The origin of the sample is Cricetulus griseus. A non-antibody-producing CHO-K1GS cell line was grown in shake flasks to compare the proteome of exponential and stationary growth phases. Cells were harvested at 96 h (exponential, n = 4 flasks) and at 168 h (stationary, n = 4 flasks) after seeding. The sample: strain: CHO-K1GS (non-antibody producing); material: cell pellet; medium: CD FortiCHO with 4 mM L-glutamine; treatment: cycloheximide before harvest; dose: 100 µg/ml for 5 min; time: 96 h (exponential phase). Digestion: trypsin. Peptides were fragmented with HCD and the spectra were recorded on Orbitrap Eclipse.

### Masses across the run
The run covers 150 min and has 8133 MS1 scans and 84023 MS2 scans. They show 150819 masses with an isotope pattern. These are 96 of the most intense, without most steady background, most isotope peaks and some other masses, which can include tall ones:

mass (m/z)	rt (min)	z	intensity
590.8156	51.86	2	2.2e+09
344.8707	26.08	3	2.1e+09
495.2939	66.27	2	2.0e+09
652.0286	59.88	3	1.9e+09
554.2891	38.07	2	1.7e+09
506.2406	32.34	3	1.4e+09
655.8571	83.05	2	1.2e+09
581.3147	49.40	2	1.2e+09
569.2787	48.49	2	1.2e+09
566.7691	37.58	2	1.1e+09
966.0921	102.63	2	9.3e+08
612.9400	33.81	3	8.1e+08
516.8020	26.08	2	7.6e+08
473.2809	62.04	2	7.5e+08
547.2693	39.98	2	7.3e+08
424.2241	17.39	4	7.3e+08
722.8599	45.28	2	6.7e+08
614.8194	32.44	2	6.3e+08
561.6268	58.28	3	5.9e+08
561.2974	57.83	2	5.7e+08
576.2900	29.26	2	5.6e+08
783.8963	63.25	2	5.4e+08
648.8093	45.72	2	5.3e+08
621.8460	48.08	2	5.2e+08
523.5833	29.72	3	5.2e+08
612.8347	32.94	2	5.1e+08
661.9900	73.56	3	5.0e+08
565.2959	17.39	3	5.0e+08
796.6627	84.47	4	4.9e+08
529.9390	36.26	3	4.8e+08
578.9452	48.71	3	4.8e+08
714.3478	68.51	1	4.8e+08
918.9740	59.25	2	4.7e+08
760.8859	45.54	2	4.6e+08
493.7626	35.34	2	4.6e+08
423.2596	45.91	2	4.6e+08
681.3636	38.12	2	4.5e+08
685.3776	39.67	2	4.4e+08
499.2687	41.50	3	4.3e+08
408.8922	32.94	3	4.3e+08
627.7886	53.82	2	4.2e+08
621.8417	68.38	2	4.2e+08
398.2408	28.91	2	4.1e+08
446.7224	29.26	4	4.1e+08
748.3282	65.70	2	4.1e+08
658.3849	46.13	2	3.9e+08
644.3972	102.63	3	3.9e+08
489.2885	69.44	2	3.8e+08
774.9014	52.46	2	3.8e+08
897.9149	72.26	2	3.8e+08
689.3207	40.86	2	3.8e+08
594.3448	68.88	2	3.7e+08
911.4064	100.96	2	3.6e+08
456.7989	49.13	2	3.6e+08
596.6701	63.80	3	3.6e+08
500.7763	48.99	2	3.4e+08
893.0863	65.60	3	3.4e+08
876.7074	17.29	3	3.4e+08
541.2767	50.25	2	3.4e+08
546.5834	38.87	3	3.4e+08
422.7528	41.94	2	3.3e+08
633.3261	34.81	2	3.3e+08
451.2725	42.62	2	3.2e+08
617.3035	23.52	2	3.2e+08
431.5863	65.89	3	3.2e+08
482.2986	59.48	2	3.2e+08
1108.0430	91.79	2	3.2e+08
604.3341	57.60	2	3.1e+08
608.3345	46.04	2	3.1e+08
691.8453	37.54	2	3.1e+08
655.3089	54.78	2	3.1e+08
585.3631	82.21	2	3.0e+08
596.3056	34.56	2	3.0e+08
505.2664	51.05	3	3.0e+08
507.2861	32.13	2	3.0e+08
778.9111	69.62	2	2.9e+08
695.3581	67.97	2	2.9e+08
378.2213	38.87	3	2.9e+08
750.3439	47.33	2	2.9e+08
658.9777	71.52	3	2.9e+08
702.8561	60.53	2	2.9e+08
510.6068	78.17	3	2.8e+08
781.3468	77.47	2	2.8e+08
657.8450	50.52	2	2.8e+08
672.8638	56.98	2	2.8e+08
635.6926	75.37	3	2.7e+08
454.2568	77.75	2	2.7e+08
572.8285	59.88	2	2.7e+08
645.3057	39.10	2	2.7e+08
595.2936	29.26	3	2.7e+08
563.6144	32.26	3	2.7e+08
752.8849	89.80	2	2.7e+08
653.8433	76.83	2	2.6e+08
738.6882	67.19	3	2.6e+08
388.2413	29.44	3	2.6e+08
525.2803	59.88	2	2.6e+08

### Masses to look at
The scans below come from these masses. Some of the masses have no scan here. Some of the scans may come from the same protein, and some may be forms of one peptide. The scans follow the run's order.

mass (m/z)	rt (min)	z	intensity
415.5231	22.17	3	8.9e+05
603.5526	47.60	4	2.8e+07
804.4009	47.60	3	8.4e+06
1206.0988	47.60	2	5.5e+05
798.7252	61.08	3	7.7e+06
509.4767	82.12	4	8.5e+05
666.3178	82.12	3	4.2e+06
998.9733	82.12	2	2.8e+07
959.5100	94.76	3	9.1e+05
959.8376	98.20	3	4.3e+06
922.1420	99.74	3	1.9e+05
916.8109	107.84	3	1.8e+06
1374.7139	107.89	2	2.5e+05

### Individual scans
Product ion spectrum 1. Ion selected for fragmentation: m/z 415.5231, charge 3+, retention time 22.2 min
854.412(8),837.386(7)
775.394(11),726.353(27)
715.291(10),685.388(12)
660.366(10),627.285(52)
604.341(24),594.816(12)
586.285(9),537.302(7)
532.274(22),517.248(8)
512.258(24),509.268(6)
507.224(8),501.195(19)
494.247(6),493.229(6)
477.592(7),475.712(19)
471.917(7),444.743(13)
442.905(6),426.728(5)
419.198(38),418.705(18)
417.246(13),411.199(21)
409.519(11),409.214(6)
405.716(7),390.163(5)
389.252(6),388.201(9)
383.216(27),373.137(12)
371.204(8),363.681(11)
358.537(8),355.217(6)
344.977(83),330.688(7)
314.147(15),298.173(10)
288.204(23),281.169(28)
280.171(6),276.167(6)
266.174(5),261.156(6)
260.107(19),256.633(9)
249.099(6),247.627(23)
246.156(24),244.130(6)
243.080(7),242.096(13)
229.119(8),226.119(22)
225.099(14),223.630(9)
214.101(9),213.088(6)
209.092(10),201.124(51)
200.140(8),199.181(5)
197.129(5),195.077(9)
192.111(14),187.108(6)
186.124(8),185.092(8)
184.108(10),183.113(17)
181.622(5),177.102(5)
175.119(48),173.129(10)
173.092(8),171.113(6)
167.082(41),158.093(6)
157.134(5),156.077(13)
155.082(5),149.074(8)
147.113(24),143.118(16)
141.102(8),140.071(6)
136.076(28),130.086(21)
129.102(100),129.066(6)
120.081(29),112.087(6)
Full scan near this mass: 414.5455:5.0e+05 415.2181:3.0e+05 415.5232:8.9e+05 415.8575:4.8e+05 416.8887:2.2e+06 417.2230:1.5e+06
Interpretation: QMMQVDEHAR, 99%
Peaks accounted for: imm. R-NH3 = 112.09, y1-NH3 = 158.09, y1 = 175.12, y3 2+ = 192.11, b2-H2O = 242.10, b2-NH3 = 243.08, y2 = 246.16, y4-H2O 2+ = 247.63, y4 2+ = 256.63, b2 = 260.11, y5 2+ = 314.15, y6 2+ = 363.68, b3-H2O = 373.14, y3 = 383.22, p-H2O 3+ = 409.52, y7-H2O 2+ = 418.71, y7-NH3 2+ = 419.20, y8 2+ = 493.23, y4-H2O = 494.25, b4-H2O = 501.20, y4 = 512.26, y5 = 627.29, b6-H2O = 715.29, y6 = 726.35, y7-NH3 = 837.39, y7 = 854.41

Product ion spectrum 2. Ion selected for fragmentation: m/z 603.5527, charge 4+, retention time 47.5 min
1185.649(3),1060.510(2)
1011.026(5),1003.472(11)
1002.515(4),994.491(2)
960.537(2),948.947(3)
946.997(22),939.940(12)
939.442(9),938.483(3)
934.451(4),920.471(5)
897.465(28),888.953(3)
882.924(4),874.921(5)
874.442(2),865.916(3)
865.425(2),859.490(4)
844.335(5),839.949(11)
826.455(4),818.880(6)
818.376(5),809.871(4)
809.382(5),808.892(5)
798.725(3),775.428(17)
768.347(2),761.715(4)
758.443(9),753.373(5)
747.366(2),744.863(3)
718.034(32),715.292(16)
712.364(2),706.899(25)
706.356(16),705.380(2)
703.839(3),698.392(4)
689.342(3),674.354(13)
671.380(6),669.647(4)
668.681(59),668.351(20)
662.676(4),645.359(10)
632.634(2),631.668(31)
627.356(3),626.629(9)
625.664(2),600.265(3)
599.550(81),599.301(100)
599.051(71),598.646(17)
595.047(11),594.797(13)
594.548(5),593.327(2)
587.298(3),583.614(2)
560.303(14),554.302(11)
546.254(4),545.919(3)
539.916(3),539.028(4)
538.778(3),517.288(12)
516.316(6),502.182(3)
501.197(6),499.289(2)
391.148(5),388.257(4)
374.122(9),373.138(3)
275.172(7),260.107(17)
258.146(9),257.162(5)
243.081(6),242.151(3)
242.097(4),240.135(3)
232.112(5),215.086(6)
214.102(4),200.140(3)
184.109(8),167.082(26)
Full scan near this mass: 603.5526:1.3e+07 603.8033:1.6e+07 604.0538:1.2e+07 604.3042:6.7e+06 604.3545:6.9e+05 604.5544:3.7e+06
Compared with scan 1, this peptide measures about 1166.63 Da heavier. Shared peaks include that scan's b2. Shifted by that mass, divided by the ion's charge: scan 1's y3 2+ to 775.43 (y13 2+ here), y4 2+ to 839.95 (y14 2+ here), y5 2+ to 897.47 (y15 2+ here), y6 2+ to 947.00 (y16 2+ here).
Interpretation: QMMQVDEHARPQTTLEQLQK, 99%
Peaks accounted for: a2 = 232.11, b2-H2O = 242.10, internal QL = 242.15, b2-NH3 = 243.08, y2-H2O = 257.16, y2-NH3 = 258.15, b2 = 260.11, y2 = 275.17, b3-H2O = 373.14, b3-NH3 = 374.12, y3 = 388.26, b3 = 391.15, y4-NH3 = 499.29, b4-H2O = 501.20, b4-NH3 = 502.18, y4 = 516.32, y13 3+ = 517.29, y18 4+ = 538.78, y18 4+ iso1 = 539.03, y14 3+ = 560.30, y10 2+ = 593.33, y15 3+ = 598.65, p-H2O 4+ = 599.05, p-NH3 4+ = 599.30, p-NH3 4+ iso1 = 599.55, b5-H2O = 600.27, y16 3+ = 631.67, b16 3+ = 632.63, y5 = 645.36, y11 2+ = 671.38, y17 3+ = 674.35, y12-NH3 2+ = 698.39, y12 2+ = 706.90, b6-H2O = 715.29, y18 3+ = 718.03, y6 = 758.44, y19 3+ = 761.72, b13-NH3 2+ = 768.35, y13 2+ = 775.43, b14-H2O 2+ = 818.38, b14-H2O 2+ iso1 = 818.88, y14 2+ = 839.95, b7-H2O = 844.34, y7 = 859.49, b15-H2O 2+ = 874.92, y15-NH3 2+ = 888.95, y15 2+ = 897.47, y16-NH3 2+ = 938.48, b16-H2O 2+ = 939.44, b16-H2O 2+ iso1 = 939.94, y16 2+ = 947.00, y8 = 960.54, y17-NH3 2+ = 1002.52, b17-H2O 2+ = 1003.47, y17 2+ = 1011.03, b18-NH3 2+ = 1060.51, y10 = 1185.65

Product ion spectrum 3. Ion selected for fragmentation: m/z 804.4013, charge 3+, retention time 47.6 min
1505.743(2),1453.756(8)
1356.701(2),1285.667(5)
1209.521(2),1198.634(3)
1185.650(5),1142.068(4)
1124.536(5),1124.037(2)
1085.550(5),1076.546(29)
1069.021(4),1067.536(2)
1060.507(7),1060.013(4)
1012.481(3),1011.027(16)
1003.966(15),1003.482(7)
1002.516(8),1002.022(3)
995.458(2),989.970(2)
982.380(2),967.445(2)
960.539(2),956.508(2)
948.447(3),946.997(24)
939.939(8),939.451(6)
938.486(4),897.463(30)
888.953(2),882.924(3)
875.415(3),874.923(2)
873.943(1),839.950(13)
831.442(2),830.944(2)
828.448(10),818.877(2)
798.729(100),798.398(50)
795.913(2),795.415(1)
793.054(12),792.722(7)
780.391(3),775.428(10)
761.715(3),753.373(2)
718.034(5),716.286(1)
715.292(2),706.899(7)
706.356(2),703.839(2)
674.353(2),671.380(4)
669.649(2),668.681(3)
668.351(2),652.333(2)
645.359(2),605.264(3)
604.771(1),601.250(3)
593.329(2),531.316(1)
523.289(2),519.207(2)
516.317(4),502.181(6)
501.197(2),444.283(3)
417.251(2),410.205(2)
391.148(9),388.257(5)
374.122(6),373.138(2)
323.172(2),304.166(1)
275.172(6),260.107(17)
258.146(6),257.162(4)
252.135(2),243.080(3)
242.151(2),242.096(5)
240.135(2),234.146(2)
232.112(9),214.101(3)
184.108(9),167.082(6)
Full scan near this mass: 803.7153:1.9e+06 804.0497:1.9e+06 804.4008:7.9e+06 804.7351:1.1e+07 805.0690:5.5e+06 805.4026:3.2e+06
Same neutral mass as scan 2, at another charge and at about the same time. Recurring here: scan 2's y13 2+, y14 2+, y15 2+, y16 2+, y17 2+, y17 3+, y18 3+ and y19 3+.
Interpretation: QMMQVDEHARPQTTLEQLQK, 99%
Peaks accounted for: a2 = 232.11, b2-H2O = 242.10, internal QL = 242.15, b2-NH3 = 243.08, y2-H2O = 257.16, y2-NH3 = 258.15, b2 = 260.11, y2 = 275.17, b3-H2O = 373.14, b3-NH3 = 374.12, y3 = 388.26, b3 = 391.15, b4-H2O = 501.20, b4-NH3 = 502.18, y4 = 516.32, b4 = 519.21, y10 2+ = 593.33, b5-NH3 = 601.25, b10-H2O 2+ = 604.77, b10-NH3 2+ = 605.26, y5 = 645.36, y11 2+ = 671.38, y17 3+ = 674.35, y12 2+ = 706.90, b6-H2O = 715.29, y18 3+ = 718.03, y19 3+ = 761.72, y13 2+ = 775.43, p-H2O 3+ = 798.40, p-NH3 3+ = 798.73, y14-H2O 2+ = 830.94, y14-NH3 2+ = 831.44, y14 2+ = 839.95, b15-H2O 2+ = 874.92, b15-NH3 2+ = 875.42, y15-NH3 2+ = 888.95, y15 2+ = 897.46, y16-NH3 2+ = 938.49, b16-NH3 2+ = 939.94, y16 2+ = 947.00, b16 2+ = 948.45, y8 = 960.54, b8-NH3 = 982.38, y17-H2O 2+ = 1002.02, y17-NH3 2+ = 1002.52, b17-NH3 2+ = 1003.97, y17 2+ = 1011.03, b17 2+ = 1012.48, b18-H2O 2+ = 1060.01, b18-NH3 2+ = 1060.51, y18-H2O 2+ = 1067.54, b18 2+ = 1069.02, y18 2+ = 1076.55, b19-H2O 2+ = 1124.04, b19-NH3 2+ = 1124.54, y19 2+ = 1142.07, y10 = 1185.65, b10-NH3 = 1209.52

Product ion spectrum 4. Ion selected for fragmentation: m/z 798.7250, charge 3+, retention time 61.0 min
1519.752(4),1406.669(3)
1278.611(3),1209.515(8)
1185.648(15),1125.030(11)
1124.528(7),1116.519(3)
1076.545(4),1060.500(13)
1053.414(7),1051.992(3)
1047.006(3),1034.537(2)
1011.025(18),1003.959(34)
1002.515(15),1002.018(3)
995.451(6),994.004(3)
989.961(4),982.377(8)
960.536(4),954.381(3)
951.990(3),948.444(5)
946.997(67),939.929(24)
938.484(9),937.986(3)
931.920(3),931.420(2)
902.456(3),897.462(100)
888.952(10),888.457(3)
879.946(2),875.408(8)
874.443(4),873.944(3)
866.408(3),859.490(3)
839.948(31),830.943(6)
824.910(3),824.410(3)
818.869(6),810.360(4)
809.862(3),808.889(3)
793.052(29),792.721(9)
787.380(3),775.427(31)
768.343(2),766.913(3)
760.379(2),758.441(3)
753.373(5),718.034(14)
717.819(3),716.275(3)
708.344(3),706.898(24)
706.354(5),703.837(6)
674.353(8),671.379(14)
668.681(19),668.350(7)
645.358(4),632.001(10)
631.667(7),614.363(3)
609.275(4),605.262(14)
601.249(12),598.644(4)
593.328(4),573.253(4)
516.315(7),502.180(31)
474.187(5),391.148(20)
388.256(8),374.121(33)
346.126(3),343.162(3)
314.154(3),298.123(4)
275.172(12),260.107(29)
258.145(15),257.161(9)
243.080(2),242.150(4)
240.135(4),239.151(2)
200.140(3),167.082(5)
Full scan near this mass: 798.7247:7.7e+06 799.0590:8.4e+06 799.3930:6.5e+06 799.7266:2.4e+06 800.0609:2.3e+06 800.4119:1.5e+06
Compared with scan 2, the neutral mass is about 17.03 Da lighter. Recurring here: that scan's y12 2+, y13 2+, y14 2+, y15 2+, y16 2+, y17 2+, y17 3+ and y18 3+. Shifted by that mass: scan 2's b2 to 243.08, b3 to 374.12.
Interpretation: (pyro)-QMMQVDEHARPQTTLEQLQK, 99%
Peaks accounted for: internal QL = 242.15, b2 = 243.08, y2-H2O = 257.16, y2-NH3 = 258.15, internal MQ = 260.11, y2 = 275.17, internal QVD = 343.16, a3 = 346.13, b3 = 374.12, y3 = 388.26, internal MMQ = 391.15, a4 = 474.19, b4 = 502.18, y4 = 516.32, a5 = 573.25, y10 2+ = 593.33, b5 = 601.25, b10 2+ = 605.26, y5 = 645.36, y11 2+ = 671.38, y17 3+ = 674.35, y12 2+ = 706.90, b6 = 716.28, b12 2+ = 717.82, y18 3+ = 718.03, y6 = 758.44, y13-NH3 2+ = 766.91, b13 2+ = 768.34, y13 2+ = 775.43, p-H2O 3+ = 792.72, p-NH3 3+ = 793.05, b14-H2O 2+ = 809.86, b14-NH3 2+ = 810.36, b14 2+ = 818.87, y14-H2O 2+ = 830.94, y14 2+ = 839.95, y7 = 859.49, b15-H2O 2+ = 866.41, b15 2+ = 875.41, y15-H2O 2+ = 888.46, y15-NH3 2+ = 888.95, y15 2+ = 897.46, b16-NH3 2+ = 931.42, b16-NH3 2+ iso1 = 931.92, y16-H2O 2+ = 937.99, y16-NH3 2+ = 938.48, b16 2+ = 939.93, y16 2+ = 947.00, a8 = 954.38, y8 = 960.54, b8 = 982.38, b17-NH3 2+ = 995.45, y17-H2O 2+ = 1002.02, y17-NH3 2+ = 1002.52, b17 2+ = 1003.96, y17 2+ = 1011.03, b18-NH3 2+ = 1051.99, b9 = 1053.41, b18 2+ = 1060.50, y18 2+ = 1076.55, b19 2+ = 1124.53, b19 2+ iso1 = 1125.03, y10 = 1185.65, b10 = 1209.52

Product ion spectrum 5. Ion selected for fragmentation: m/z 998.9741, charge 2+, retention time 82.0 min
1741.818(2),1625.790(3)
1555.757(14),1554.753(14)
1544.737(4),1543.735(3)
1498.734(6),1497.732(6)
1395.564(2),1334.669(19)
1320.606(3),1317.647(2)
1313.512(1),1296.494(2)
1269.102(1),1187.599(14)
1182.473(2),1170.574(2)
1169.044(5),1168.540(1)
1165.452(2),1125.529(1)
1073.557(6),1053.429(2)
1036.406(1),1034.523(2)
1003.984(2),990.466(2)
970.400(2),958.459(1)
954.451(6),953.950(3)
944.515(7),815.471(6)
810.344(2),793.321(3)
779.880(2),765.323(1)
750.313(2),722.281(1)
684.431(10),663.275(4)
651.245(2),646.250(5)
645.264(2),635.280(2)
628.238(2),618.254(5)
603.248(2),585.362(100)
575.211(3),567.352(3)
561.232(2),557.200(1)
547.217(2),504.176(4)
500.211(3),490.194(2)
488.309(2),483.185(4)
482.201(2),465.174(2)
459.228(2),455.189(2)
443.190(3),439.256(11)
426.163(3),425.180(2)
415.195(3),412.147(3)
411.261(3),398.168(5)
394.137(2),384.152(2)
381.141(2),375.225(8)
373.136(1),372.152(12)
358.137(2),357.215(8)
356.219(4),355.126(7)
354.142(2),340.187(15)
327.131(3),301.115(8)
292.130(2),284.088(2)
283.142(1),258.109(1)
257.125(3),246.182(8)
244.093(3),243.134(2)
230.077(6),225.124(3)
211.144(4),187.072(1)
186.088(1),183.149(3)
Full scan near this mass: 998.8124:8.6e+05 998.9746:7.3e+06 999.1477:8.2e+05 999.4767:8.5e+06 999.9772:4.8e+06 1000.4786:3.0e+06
Interpretation: AANDAGYFNEEMVPIEVK, 99%
Peaks accounted for: internal PI-CO = 183.15, internal AN = 186.09, internal DA = 187.07, internal PI = 211.14, internal IE-H2O = 225.12, internal ND = 230.08, internal IE = 243.13, internal NE = 244.09, y2 = 246.18, b3 = 257.13, internal AGY = 292.13, internal AND = 301.12, internal PIE = 340.19, b4-H2O = 354.14, b4-NH3 = 355.13, y3-H2O = 357.22, internal NDAG = 358.14, b4 = 372.15, internal NEE = 373.14, y3 = 375.23, a5 = 415.20, b5-H2O = 425.18, b5-NH3 = 426.16, internal VPIE = 439.26, b5 = 443.19, b6-H2O = 482.20, b6-NH3 = 483.19, y4 = 488.31, b6 = 500.21, internal NEEM = 504.18, y5-H2O = 567.35, y5 = 585.36, a7 = 635.28, b7-H2O = 645.26, b7-NH3 = 646.25, b7 = 663.28, y6 = 684.43, b8-NH3 = 793.32, b8 = 810.34, y7 = 815.47, y8 = 944.52, y17-H2O 2+ = 954.45, p-NH3 2+ = 990.47, b10-NH3 = 1036.41, b10 = 1053.43, y9 = 1073.56, b11-NH3 = 1165.45, y10-NH3 = 1170.57, b11 = 1182.47, y10 = 1187.60, b12-NH3 = 1296.49, b12 = 1313.51, y11-NH3 = 1317.65, y11 = 1334.67, b13-NH3 = 1395.56, y12 = 1497.73, y12 iso1 = 1498.73, y13 = 1554.75, y13 iso1 = 1555.76, y14 = 1625.79

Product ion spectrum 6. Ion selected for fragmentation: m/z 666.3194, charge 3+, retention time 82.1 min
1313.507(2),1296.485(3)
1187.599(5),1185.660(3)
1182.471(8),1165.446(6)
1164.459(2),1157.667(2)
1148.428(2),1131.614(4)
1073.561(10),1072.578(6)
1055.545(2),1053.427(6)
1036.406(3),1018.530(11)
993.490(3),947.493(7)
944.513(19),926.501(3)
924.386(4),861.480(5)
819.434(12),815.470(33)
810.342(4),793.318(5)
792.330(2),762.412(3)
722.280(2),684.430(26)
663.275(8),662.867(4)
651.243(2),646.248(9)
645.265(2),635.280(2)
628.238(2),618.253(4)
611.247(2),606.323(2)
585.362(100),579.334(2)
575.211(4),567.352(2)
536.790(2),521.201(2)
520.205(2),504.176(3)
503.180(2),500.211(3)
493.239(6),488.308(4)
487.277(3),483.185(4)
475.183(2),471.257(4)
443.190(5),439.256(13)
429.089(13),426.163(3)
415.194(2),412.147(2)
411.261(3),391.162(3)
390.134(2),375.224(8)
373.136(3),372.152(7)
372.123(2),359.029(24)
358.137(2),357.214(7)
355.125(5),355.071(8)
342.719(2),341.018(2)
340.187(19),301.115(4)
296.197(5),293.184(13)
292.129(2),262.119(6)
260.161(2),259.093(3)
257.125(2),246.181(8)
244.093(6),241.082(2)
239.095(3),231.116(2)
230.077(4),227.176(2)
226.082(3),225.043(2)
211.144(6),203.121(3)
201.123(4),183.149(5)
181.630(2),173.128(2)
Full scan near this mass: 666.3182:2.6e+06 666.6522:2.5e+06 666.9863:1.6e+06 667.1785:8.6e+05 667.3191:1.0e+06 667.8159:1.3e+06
Same neutral mass as scan 5, in a different charge state and at about the same time. The peaks in common include scan 5's y3, y4, y5, y6, y7, y8, y9 and y10.
Interpretation: AANDAGYFNEEMVPIEVK, 99%
Peaks accounted for: internal PI-CO = 183.15, internal MV-CO = 203.12, internal PI = 211.14, internal NE-H2O = 226.08, internal ND = 230.08, internal MV = 231.12, internal EE-H2O = 241.08, internal NE = 244.09, y2 = 246.18, b3 = 257.13, internal EE = 259.09, internal FN = 262.12, internal AGY = 292.13, y5 2+ = 293.18, internal AND = 301.12, internal PIE = 340.19, y6 2+ = 342.72, b4-NH3 = 355.13, y3-H2O = 357.21, internal NDAG = 358.14, internal EEM-H2O = 372.12, b4 = 372.15, internal NEE = 373.14, y3 = 375.22, internal EEM = 390.13, internal FNE = 391.16, a5 = 415.19, b5-NH3 = 426.16, internal VPIE = 439.26, b5 = 443.19, b6-NH3 = 483.19, y4 = 488.31, b6 = 500.21, internal NEEM = 504.18, internal FNEE = 520.21, y5-H2O = 567.35, y5 = 585.36, a7 = 635.28, b7-H2O = 645.27, b7-NH3 = 646.25, b7 = 663.28, y6 = 684.43, b8-H2O = 792.33, b8-NH3 = 793.32, b8 = 810.34, y7 = 815.47, b9 = 924.39, y8-H2O = 926.50, y8 = 944.51, b10-NH3 = 1036.41, b10 = 1053.43, y9-H2O = 1055.55, y9 = 1073.56, b11-H2O = 1164.46, b11-NH3 = 1165.45, b11 = 1182.47, y10 = 1187.60, b12-NH3 = 1296.49, b12 = 1313.51

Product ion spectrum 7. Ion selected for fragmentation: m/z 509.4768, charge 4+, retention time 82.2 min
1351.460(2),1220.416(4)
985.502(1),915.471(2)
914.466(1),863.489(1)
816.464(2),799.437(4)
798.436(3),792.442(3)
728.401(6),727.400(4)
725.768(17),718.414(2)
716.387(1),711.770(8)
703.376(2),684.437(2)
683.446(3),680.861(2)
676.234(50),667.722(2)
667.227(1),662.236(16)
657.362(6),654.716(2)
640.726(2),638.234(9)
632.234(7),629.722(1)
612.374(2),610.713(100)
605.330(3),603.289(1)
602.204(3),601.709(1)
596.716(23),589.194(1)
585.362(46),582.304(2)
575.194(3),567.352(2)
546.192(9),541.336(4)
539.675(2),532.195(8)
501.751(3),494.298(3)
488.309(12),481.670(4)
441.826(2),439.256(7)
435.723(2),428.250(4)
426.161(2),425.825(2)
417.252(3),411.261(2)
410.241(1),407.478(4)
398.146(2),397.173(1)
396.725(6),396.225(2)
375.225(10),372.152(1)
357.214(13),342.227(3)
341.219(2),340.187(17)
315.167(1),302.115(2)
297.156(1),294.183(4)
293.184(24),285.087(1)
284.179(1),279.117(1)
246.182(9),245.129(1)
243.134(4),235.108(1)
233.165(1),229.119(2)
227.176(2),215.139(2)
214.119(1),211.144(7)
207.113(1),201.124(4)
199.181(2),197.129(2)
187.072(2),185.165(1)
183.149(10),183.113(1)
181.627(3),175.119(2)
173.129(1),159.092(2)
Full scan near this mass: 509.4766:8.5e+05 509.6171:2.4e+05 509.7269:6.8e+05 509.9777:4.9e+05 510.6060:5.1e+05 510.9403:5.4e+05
Interpretation: AANDAGYFNEEMVPIEVK and a calcium ion in place of two protons (+37.947 Da), position not fixed by the fragments, 40% / anything else, 60%
Peaks accounted for: y2 = 246.18, y5-H2O 2+ = 284.18, y5 2+ = 293.18, internal PIE = 340.19, y3-H2O = 357.21, y3 = 375.23, internal VPIE = 439.26, y4 = 488.31, y5-H2O = 567.35, y5 = 585.36, y6 = 684.44, b11 = 1220.42, b12 = 1351.46

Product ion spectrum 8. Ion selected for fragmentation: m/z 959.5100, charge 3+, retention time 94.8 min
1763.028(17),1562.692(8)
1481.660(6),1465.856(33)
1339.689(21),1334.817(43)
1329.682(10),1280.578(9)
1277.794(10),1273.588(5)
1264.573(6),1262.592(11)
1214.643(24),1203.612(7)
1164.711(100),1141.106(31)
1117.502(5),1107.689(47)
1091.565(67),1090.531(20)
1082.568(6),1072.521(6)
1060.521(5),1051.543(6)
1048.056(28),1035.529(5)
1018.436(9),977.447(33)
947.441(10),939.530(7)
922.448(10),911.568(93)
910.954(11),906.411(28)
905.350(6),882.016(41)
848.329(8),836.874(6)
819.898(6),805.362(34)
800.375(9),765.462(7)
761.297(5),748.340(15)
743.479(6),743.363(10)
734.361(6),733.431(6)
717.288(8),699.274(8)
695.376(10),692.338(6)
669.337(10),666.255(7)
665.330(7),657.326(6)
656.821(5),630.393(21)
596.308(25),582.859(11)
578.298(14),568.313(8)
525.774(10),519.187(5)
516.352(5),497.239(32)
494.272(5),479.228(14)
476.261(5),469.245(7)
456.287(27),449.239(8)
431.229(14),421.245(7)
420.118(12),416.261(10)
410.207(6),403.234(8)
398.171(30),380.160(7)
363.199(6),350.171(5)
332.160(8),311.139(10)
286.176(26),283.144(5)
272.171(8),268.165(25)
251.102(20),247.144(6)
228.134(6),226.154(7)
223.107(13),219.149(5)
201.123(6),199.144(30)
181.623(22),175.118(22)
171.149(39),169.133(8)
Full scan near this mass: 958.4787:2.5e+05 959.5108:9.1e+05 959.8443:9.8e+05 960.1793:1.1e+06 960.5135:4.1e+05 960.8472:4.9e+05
Interpretation: VVSYFVSGC(cam)DPSIMGIGPVPAINGALKK, 99%
Peaks accounted for: a2 = 171.15, b2 = 199.14, internal SI = 201.12, internal FV-CO = 219.15, internal SY-CO = 223.11, internal IN = 228.13, internal FV = 247.14, internal SY = 251.10, b3-H2O = 268.17, internal YF-CO = 283.14, b3 = 286.18, internal YF = 311.14, internal VSY-H2O = 332.16, internal VSY = 350.17, internal SYF-H2O = 380.16, internal SYF = 398.17, internal YFV = 410.21, internal SGC(cam)D = 420.12, a4 = 421.25, b4-H2O = 431.23, b4 = 449.24, y9 2+ = 456.29, internal VSYF = 497.24, y5 = 516.35, a5 = 568.31, b5-H2O = 578.30, y12 2+ = 582.86, b5 = 596.31, y6 = 630.39, b6 = 695.38, y15 2+ = 733.43, y7 = 743.48, y18 2+ = 882.02, y9 = 911.57, y19 2+ = 939.53, y21 2+ = 1048.06, y22-H2O 2+ = 1082.57, y22 2+ = 1091.57, y11 = 1107.69, y23 2+ = 1141.11, y12 = 1164.71, y24 2+ = 1214.64, y13 = 1277.79, y14 = 1334.82, y26 2+ = 1339.69, y15 = 1465.86, y18 = 1763.03
Likely also present: AIHTAPVASMAFDATSTLLATGGC(cam)DGAIR (3+, m/z 959.14): y1 = 175.12, y4 = 416.26, b5 = 494.27, y7 = 748.34, y8 = 805.36, y9 = 906.41, y10 = 977.45, y11 = 1090.53, y12 = 1203.61

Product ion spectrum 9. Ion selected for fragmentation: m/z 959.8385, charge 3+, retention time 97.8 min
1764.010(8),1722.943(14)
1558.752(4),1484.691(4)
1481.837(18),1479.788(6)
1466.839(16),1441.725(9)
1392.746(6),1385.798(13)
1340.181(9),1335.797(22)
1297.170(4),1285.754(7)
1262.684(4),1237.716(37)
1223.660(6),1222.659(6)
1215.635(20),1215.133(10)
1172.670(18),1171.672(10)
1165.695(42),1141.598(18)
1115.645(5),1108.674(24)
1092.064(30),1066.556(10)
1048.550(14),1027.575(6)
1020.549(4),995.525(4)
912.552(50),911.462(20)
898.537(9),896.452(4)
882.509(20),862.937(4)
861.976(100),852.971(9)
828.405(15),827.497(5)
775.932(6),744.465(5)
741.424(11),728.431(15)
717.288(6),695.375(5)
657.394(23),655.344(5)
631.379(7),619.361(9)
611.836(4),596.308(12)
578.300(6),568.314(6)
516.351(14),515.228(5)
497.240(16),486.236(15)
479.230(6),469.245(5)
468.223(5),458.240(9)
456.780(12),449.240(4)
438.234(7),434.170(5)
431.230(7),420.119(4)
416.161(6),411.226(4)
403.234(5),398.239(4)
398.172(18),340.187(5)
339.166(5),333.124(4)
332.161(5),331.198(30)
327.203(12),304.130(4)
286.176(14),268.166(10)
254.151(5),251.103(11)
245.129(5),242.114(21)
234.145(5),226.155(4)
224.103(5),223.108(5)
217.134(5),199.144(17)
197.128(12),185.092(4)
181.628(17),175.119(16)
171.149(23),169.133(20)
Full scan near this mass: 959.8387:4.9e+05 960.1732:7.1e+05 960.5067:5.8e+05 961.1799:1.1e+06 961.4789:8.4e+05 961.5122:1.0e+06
Relative to scan 8, this peptide measures about 0.99 Da heavier. Shared peaks include scan 8's b2, b3, b4, b5, b6 and y5. Moved by the same mass, divided by the ion's charge: scan 8's y6 to 631.38, y7 to 744.47, y9 to 912.55, y9 2+ to 456.78, y11 to 1108.67.
Interpretation: VVSYFVSGC(cam)DPSIMGIGPVPAIN(deam)GALKK, 99%
Peaks accounted for: a2 = 171.15, b2 = 199.14, internal GPV = 254.15, b3-H2O = 268.17, b3 = 286.18, internal SYF = 398.17, internal SGC(cam)D = 420.12, b4-H2O = 431.23, b4 = 449.24, y9 2+ = 456.78, internal PSIMG = 486.24, internal VSYF = 497.24, y5 = 516.35, a5 = 568.31, b5-H2O = 578.30, b5 = 596.31, y6 = 631.38, b6 = 695.38, y7 = 744.47, y18 2+ = 882.51, y9 = 912.55, y21 2+ = 1048.55, y22 2+ = 1092.06, y11 = 1108.67, y23 2+ = 1141.60, y12 = 1165.70, y24 2+ = 1215.13, y24 2+ iso1 = 1215.64, y14 = 1335.80, y26 2+ = 1340.18, y15 = 1466.84, y18 = 1764.01

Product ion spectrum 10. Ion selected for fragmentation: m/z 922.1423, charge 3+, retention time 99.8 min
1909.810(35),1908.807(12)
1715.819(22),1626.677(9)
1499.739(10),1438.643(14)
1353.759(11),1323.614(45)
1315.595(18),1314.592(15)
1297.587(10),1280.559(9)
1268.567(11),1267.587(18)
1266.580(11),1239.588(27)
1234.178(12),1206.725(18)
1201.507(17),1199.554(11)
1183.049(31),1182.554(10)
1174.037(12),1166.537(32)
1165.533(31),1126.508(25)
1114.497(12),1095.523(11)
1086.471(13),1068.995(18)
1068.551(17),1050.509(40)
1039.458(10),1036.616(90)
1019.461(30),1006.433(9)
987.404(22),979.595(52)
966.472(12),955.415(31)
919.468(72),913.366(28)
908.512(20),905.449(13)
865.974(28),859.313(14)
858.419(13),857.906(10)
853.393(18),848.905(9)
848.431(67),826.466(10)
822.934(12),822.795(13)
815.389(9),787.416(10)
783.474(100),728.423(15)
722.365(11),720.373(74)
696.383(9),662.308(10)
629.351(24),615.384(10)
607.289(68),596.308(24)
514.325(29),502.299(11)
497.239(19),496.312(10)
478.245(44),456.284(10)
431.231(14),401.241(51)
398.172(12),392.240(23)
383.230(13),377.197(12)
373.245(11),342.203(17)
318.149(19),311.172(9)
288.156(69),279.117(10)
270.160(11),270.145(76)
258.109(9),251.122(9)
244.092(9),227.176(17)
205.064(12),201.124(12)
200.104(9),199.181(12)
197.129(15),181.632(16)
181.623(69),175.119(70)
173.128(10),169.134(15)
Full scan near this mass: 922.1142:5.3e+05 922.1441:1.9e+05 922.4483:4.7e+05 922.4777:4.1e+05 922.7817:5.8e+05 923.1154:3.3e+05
Interpretation: VVSYFVSGC(cam)DPSIM(ox)GIGPVPAINGALK, 90%
Peaks accounted for: y8 2+ = 392.24, b4-H2O = 431.23, y5 = 502.30, b5 = 596.31, y6 = 615.38, y8 = 783.47, y10 = 979.60, y11 = 1036.62, b10 = 1114.50, y13 = 1206.73, b12-H2O = 1280.56, y14 = 1353.76

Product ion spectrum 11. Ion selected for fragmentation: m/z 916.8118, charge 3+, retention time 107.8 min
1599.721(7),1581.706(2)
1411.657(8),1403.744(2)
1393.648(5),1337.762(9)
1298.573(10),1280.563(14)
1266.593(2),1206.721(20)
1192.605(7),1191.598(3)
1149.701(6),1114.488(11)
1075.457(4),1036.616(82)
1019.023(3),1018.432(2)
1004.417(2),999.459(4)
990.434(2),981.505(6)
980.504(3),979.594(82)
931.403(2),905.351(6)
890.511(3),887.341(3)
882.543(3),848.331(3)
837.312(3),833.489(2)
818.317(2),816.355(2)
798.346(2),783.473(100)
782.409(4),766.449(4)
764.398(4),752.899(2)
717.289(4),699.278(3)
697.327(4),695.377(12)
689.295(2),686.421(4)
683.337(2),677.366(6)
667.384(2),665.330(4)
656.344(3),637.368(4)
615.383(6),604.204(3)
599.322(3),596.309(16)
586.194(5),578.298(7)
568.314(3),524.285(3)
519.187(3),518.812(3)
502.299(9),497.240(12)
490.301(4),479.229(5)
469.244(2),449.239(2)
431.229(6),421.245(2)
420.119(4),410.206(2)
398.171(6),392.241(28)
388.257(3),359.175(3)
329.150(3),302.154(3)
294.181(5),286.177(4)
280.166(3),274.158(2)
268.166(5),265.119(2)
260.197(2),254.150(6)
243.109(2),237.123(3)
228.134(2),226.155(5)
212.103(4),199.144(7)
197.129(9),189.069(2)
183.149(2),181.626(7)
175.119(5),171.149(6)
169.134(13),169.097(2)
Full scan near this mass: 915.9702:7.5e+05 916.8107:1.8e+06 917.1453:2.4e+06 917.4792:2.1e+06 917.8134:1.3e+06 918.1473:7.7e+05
Against scan 10, the neutral mass is about 15.99 Da lighter. The peaks in common include scan 10's b10, y5, y6, y8, y8 2+, y10, y11 and y13. Shifted by that mass: scan 10's y14 to 1337.76.
Interpretation: VVSYFVSGC(cam)DPSIMGIGPVPAINGALK, 99%
Peaks accounted for: internal PA = 169.10, internal PV-CO = 169.13, a2 = 171.15, internal MG = 189.07, internal PV = 197.13, b2 = 199.14, internal IN = 228.13, internal NGA = 243.11, internal GPV = 254.15, y2 = 260.20, b3-H2O = 268.17, b3 = 286.18, internal PVP = 294.18, internal IMG = 302.15, internal MGIG = 359.18, y4 = 388.26, y8 2+ = 392.24, internal SYF = 398.17, internal YFV = 410.21, internal SGC(cam)D = 420.12, a4 = 421.25, b4-H2O = 431.23, b4 = 449.24, y10 2+ = 490.30, internal VSYF = 497.24, y5 = 502.30, y11 2+ = 518.81, internal PAINGA = 524.29, a5 = 568.31, b5-H2O = 578.30, b5 = 596.31, internal PSIMGI = 599.32, y6 = 615.38, a6 = 667.38, b6-H2O = 677.37, y7 = 686.42, b6 = 695.38, b7-H2O = 764.40, y8-NH3 = 766.45, b7 = 782.41, y8 = 783.47, y9 = 882.54, y10 = 979.59, b9 = 999.46, y11 = 1036.62, b10 = 1114.49, y12 = 1149.70, y13 = 1206.72, b12-H2O = 1280.56, b12 = 1298.57, y14 = 1337.76, b13-H2O = 1393.65, b13 = 1411.66, b15-H2O = 1581.71, b15 = 1599.72

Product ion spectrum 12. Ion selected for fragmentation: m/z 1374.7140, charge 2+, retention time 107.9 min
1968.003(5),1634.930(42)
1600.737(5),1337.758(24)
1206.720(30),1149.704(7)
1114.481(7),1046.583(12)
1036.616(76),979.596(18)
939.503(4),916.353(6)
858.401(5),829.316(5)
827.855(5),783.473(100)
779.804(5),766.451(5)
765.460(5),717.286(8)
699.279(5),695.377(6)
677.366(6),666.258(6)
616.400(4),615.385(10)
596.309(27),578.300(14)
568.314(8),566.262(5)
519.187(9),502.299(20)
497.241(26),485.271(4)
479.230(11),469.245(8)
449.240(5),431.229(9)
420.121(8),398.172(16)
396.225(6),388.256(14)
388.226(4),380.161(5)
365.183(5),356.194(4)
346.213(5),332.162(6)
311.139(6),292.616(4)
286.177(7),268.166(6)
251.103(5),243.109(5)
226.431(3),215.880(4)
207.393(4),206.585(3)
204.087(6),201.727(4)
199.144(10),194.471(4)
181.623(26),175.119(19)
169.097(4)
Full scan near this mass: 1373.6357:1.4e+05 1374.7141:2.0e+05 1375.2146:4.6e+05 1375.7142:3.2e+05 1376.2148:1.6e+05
Same neutral mass as scan 11, at another charge and at about the same time. Shared peaks include scan 11's y5, y6, y8, y10, y11, y12, y13 and y14.
Interpretation: VVSYFVSGC(cam)DPSIMGIGPVPAINGALK, 99%
Peaks accounted for: internal PA = 169.10, b2 = 199.14, internal NGA = 243.11, internal SY = 251.10, b3-H2O = 268.17, b3 = 286.18, internal YF = 311.14, internal SIM = 332.16, internal AING = 356.19, internal SYF-H2O = 380.16, y4 = 388.26, internal PAIN = 396.23, internal SYF = 398.17, internal SGC(cam)D = 420.12, b4-H2O = 431.23, b4 = 449.24, y5-NH3 = 485.27, internal VSYF = 497.24, y5 = 502.30, a5 = 568.31, b5-H2O = 578.30, b5 = 596.31, y6 = 615.39, b6-H2O = 677.37, b6 = 695.38, y8-NH3 = 766.45, y8 = 783.47, y10 = 979.60, y11 = 1036.62, b10 = 1114.48, y12 = 1149.70, y13 = 1206.72, y14 = 1337.76, y17 = 1634.93

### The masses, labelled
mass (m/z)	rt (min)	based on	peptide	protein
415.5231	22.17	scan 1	QMMQVDEHAR	Unconventional myosin-Vb (G3HQI8)
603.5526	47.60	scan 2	QMMQVDEHARPQTTLEQLQK	Unconventional myosin-Vb (G3HQI8)
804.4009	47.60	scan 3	QMMQVDEHARPQTTLEQLQK	Unconventional myosin-Vb (G3HQI8)
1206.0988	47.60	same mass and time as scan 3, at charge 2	QMMQVDEHARPQTTLEQLQK	Unconventional myosin-Vb (G3HQI8)
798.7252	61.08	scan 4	(pyro)-QMMQVDEHARPQTTLEQLQK	Unconventional myosin-Vb (G3HQI8)
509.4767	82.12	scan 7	AANDAGYFNEEMVPIEVK and a calcium ion in place of two protons (+37.947 Da), position not fixed by the fragments (only a guess)	Unconventional myosin-Vb (G3HQI8), if the peptide is right
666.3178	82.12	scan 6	AANDAGYFNEEMVPIEVK	Unconventional myosin-Vb (G3HQI8)
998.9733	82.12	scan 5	AANDAGYFNEEMVPIEVK	Unconventional myosin-Vb (G3HQI8)
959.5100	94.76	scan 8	VVSYFVSGC(cam)DPSIMGIGPVPAINGALKK	Unconventional myosin-Vb (G3HQI8)
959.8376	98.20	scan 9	VVSYFVSGC(cam)DPSIMGIGPVPAIN(deam)GALKK	Unconventional myosin-Vb (G3HQI8)
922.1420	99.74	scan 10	VVSYFVSGC(cam)DPSIM(ox)GIGPVPAINGALK	Unconventional myosin-Vb (G3HQI8)
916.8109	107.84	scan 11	VVSYFVSGC(cam)DPSIMGIGPVPAINGALK	Unconventional myosin-Vb (G3HQI8)
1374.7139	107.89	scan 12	VVSYFVSGC(cam)DPSIMGIGPVPAINGALK	Unconventional myosin-Vb (G3HQI8)

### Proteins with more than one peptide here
- Scans 1, 2, 3, 4, 5, 6, 8, 9, 10, 11 and 12: 5 peptides of Unconventional myosin-Vb (I79_013090, G3HQI8). These scans cover residues 1804-1821, 1827-1846 and 1891-1918 of its 2009 residues. Scan 7 may belong here too.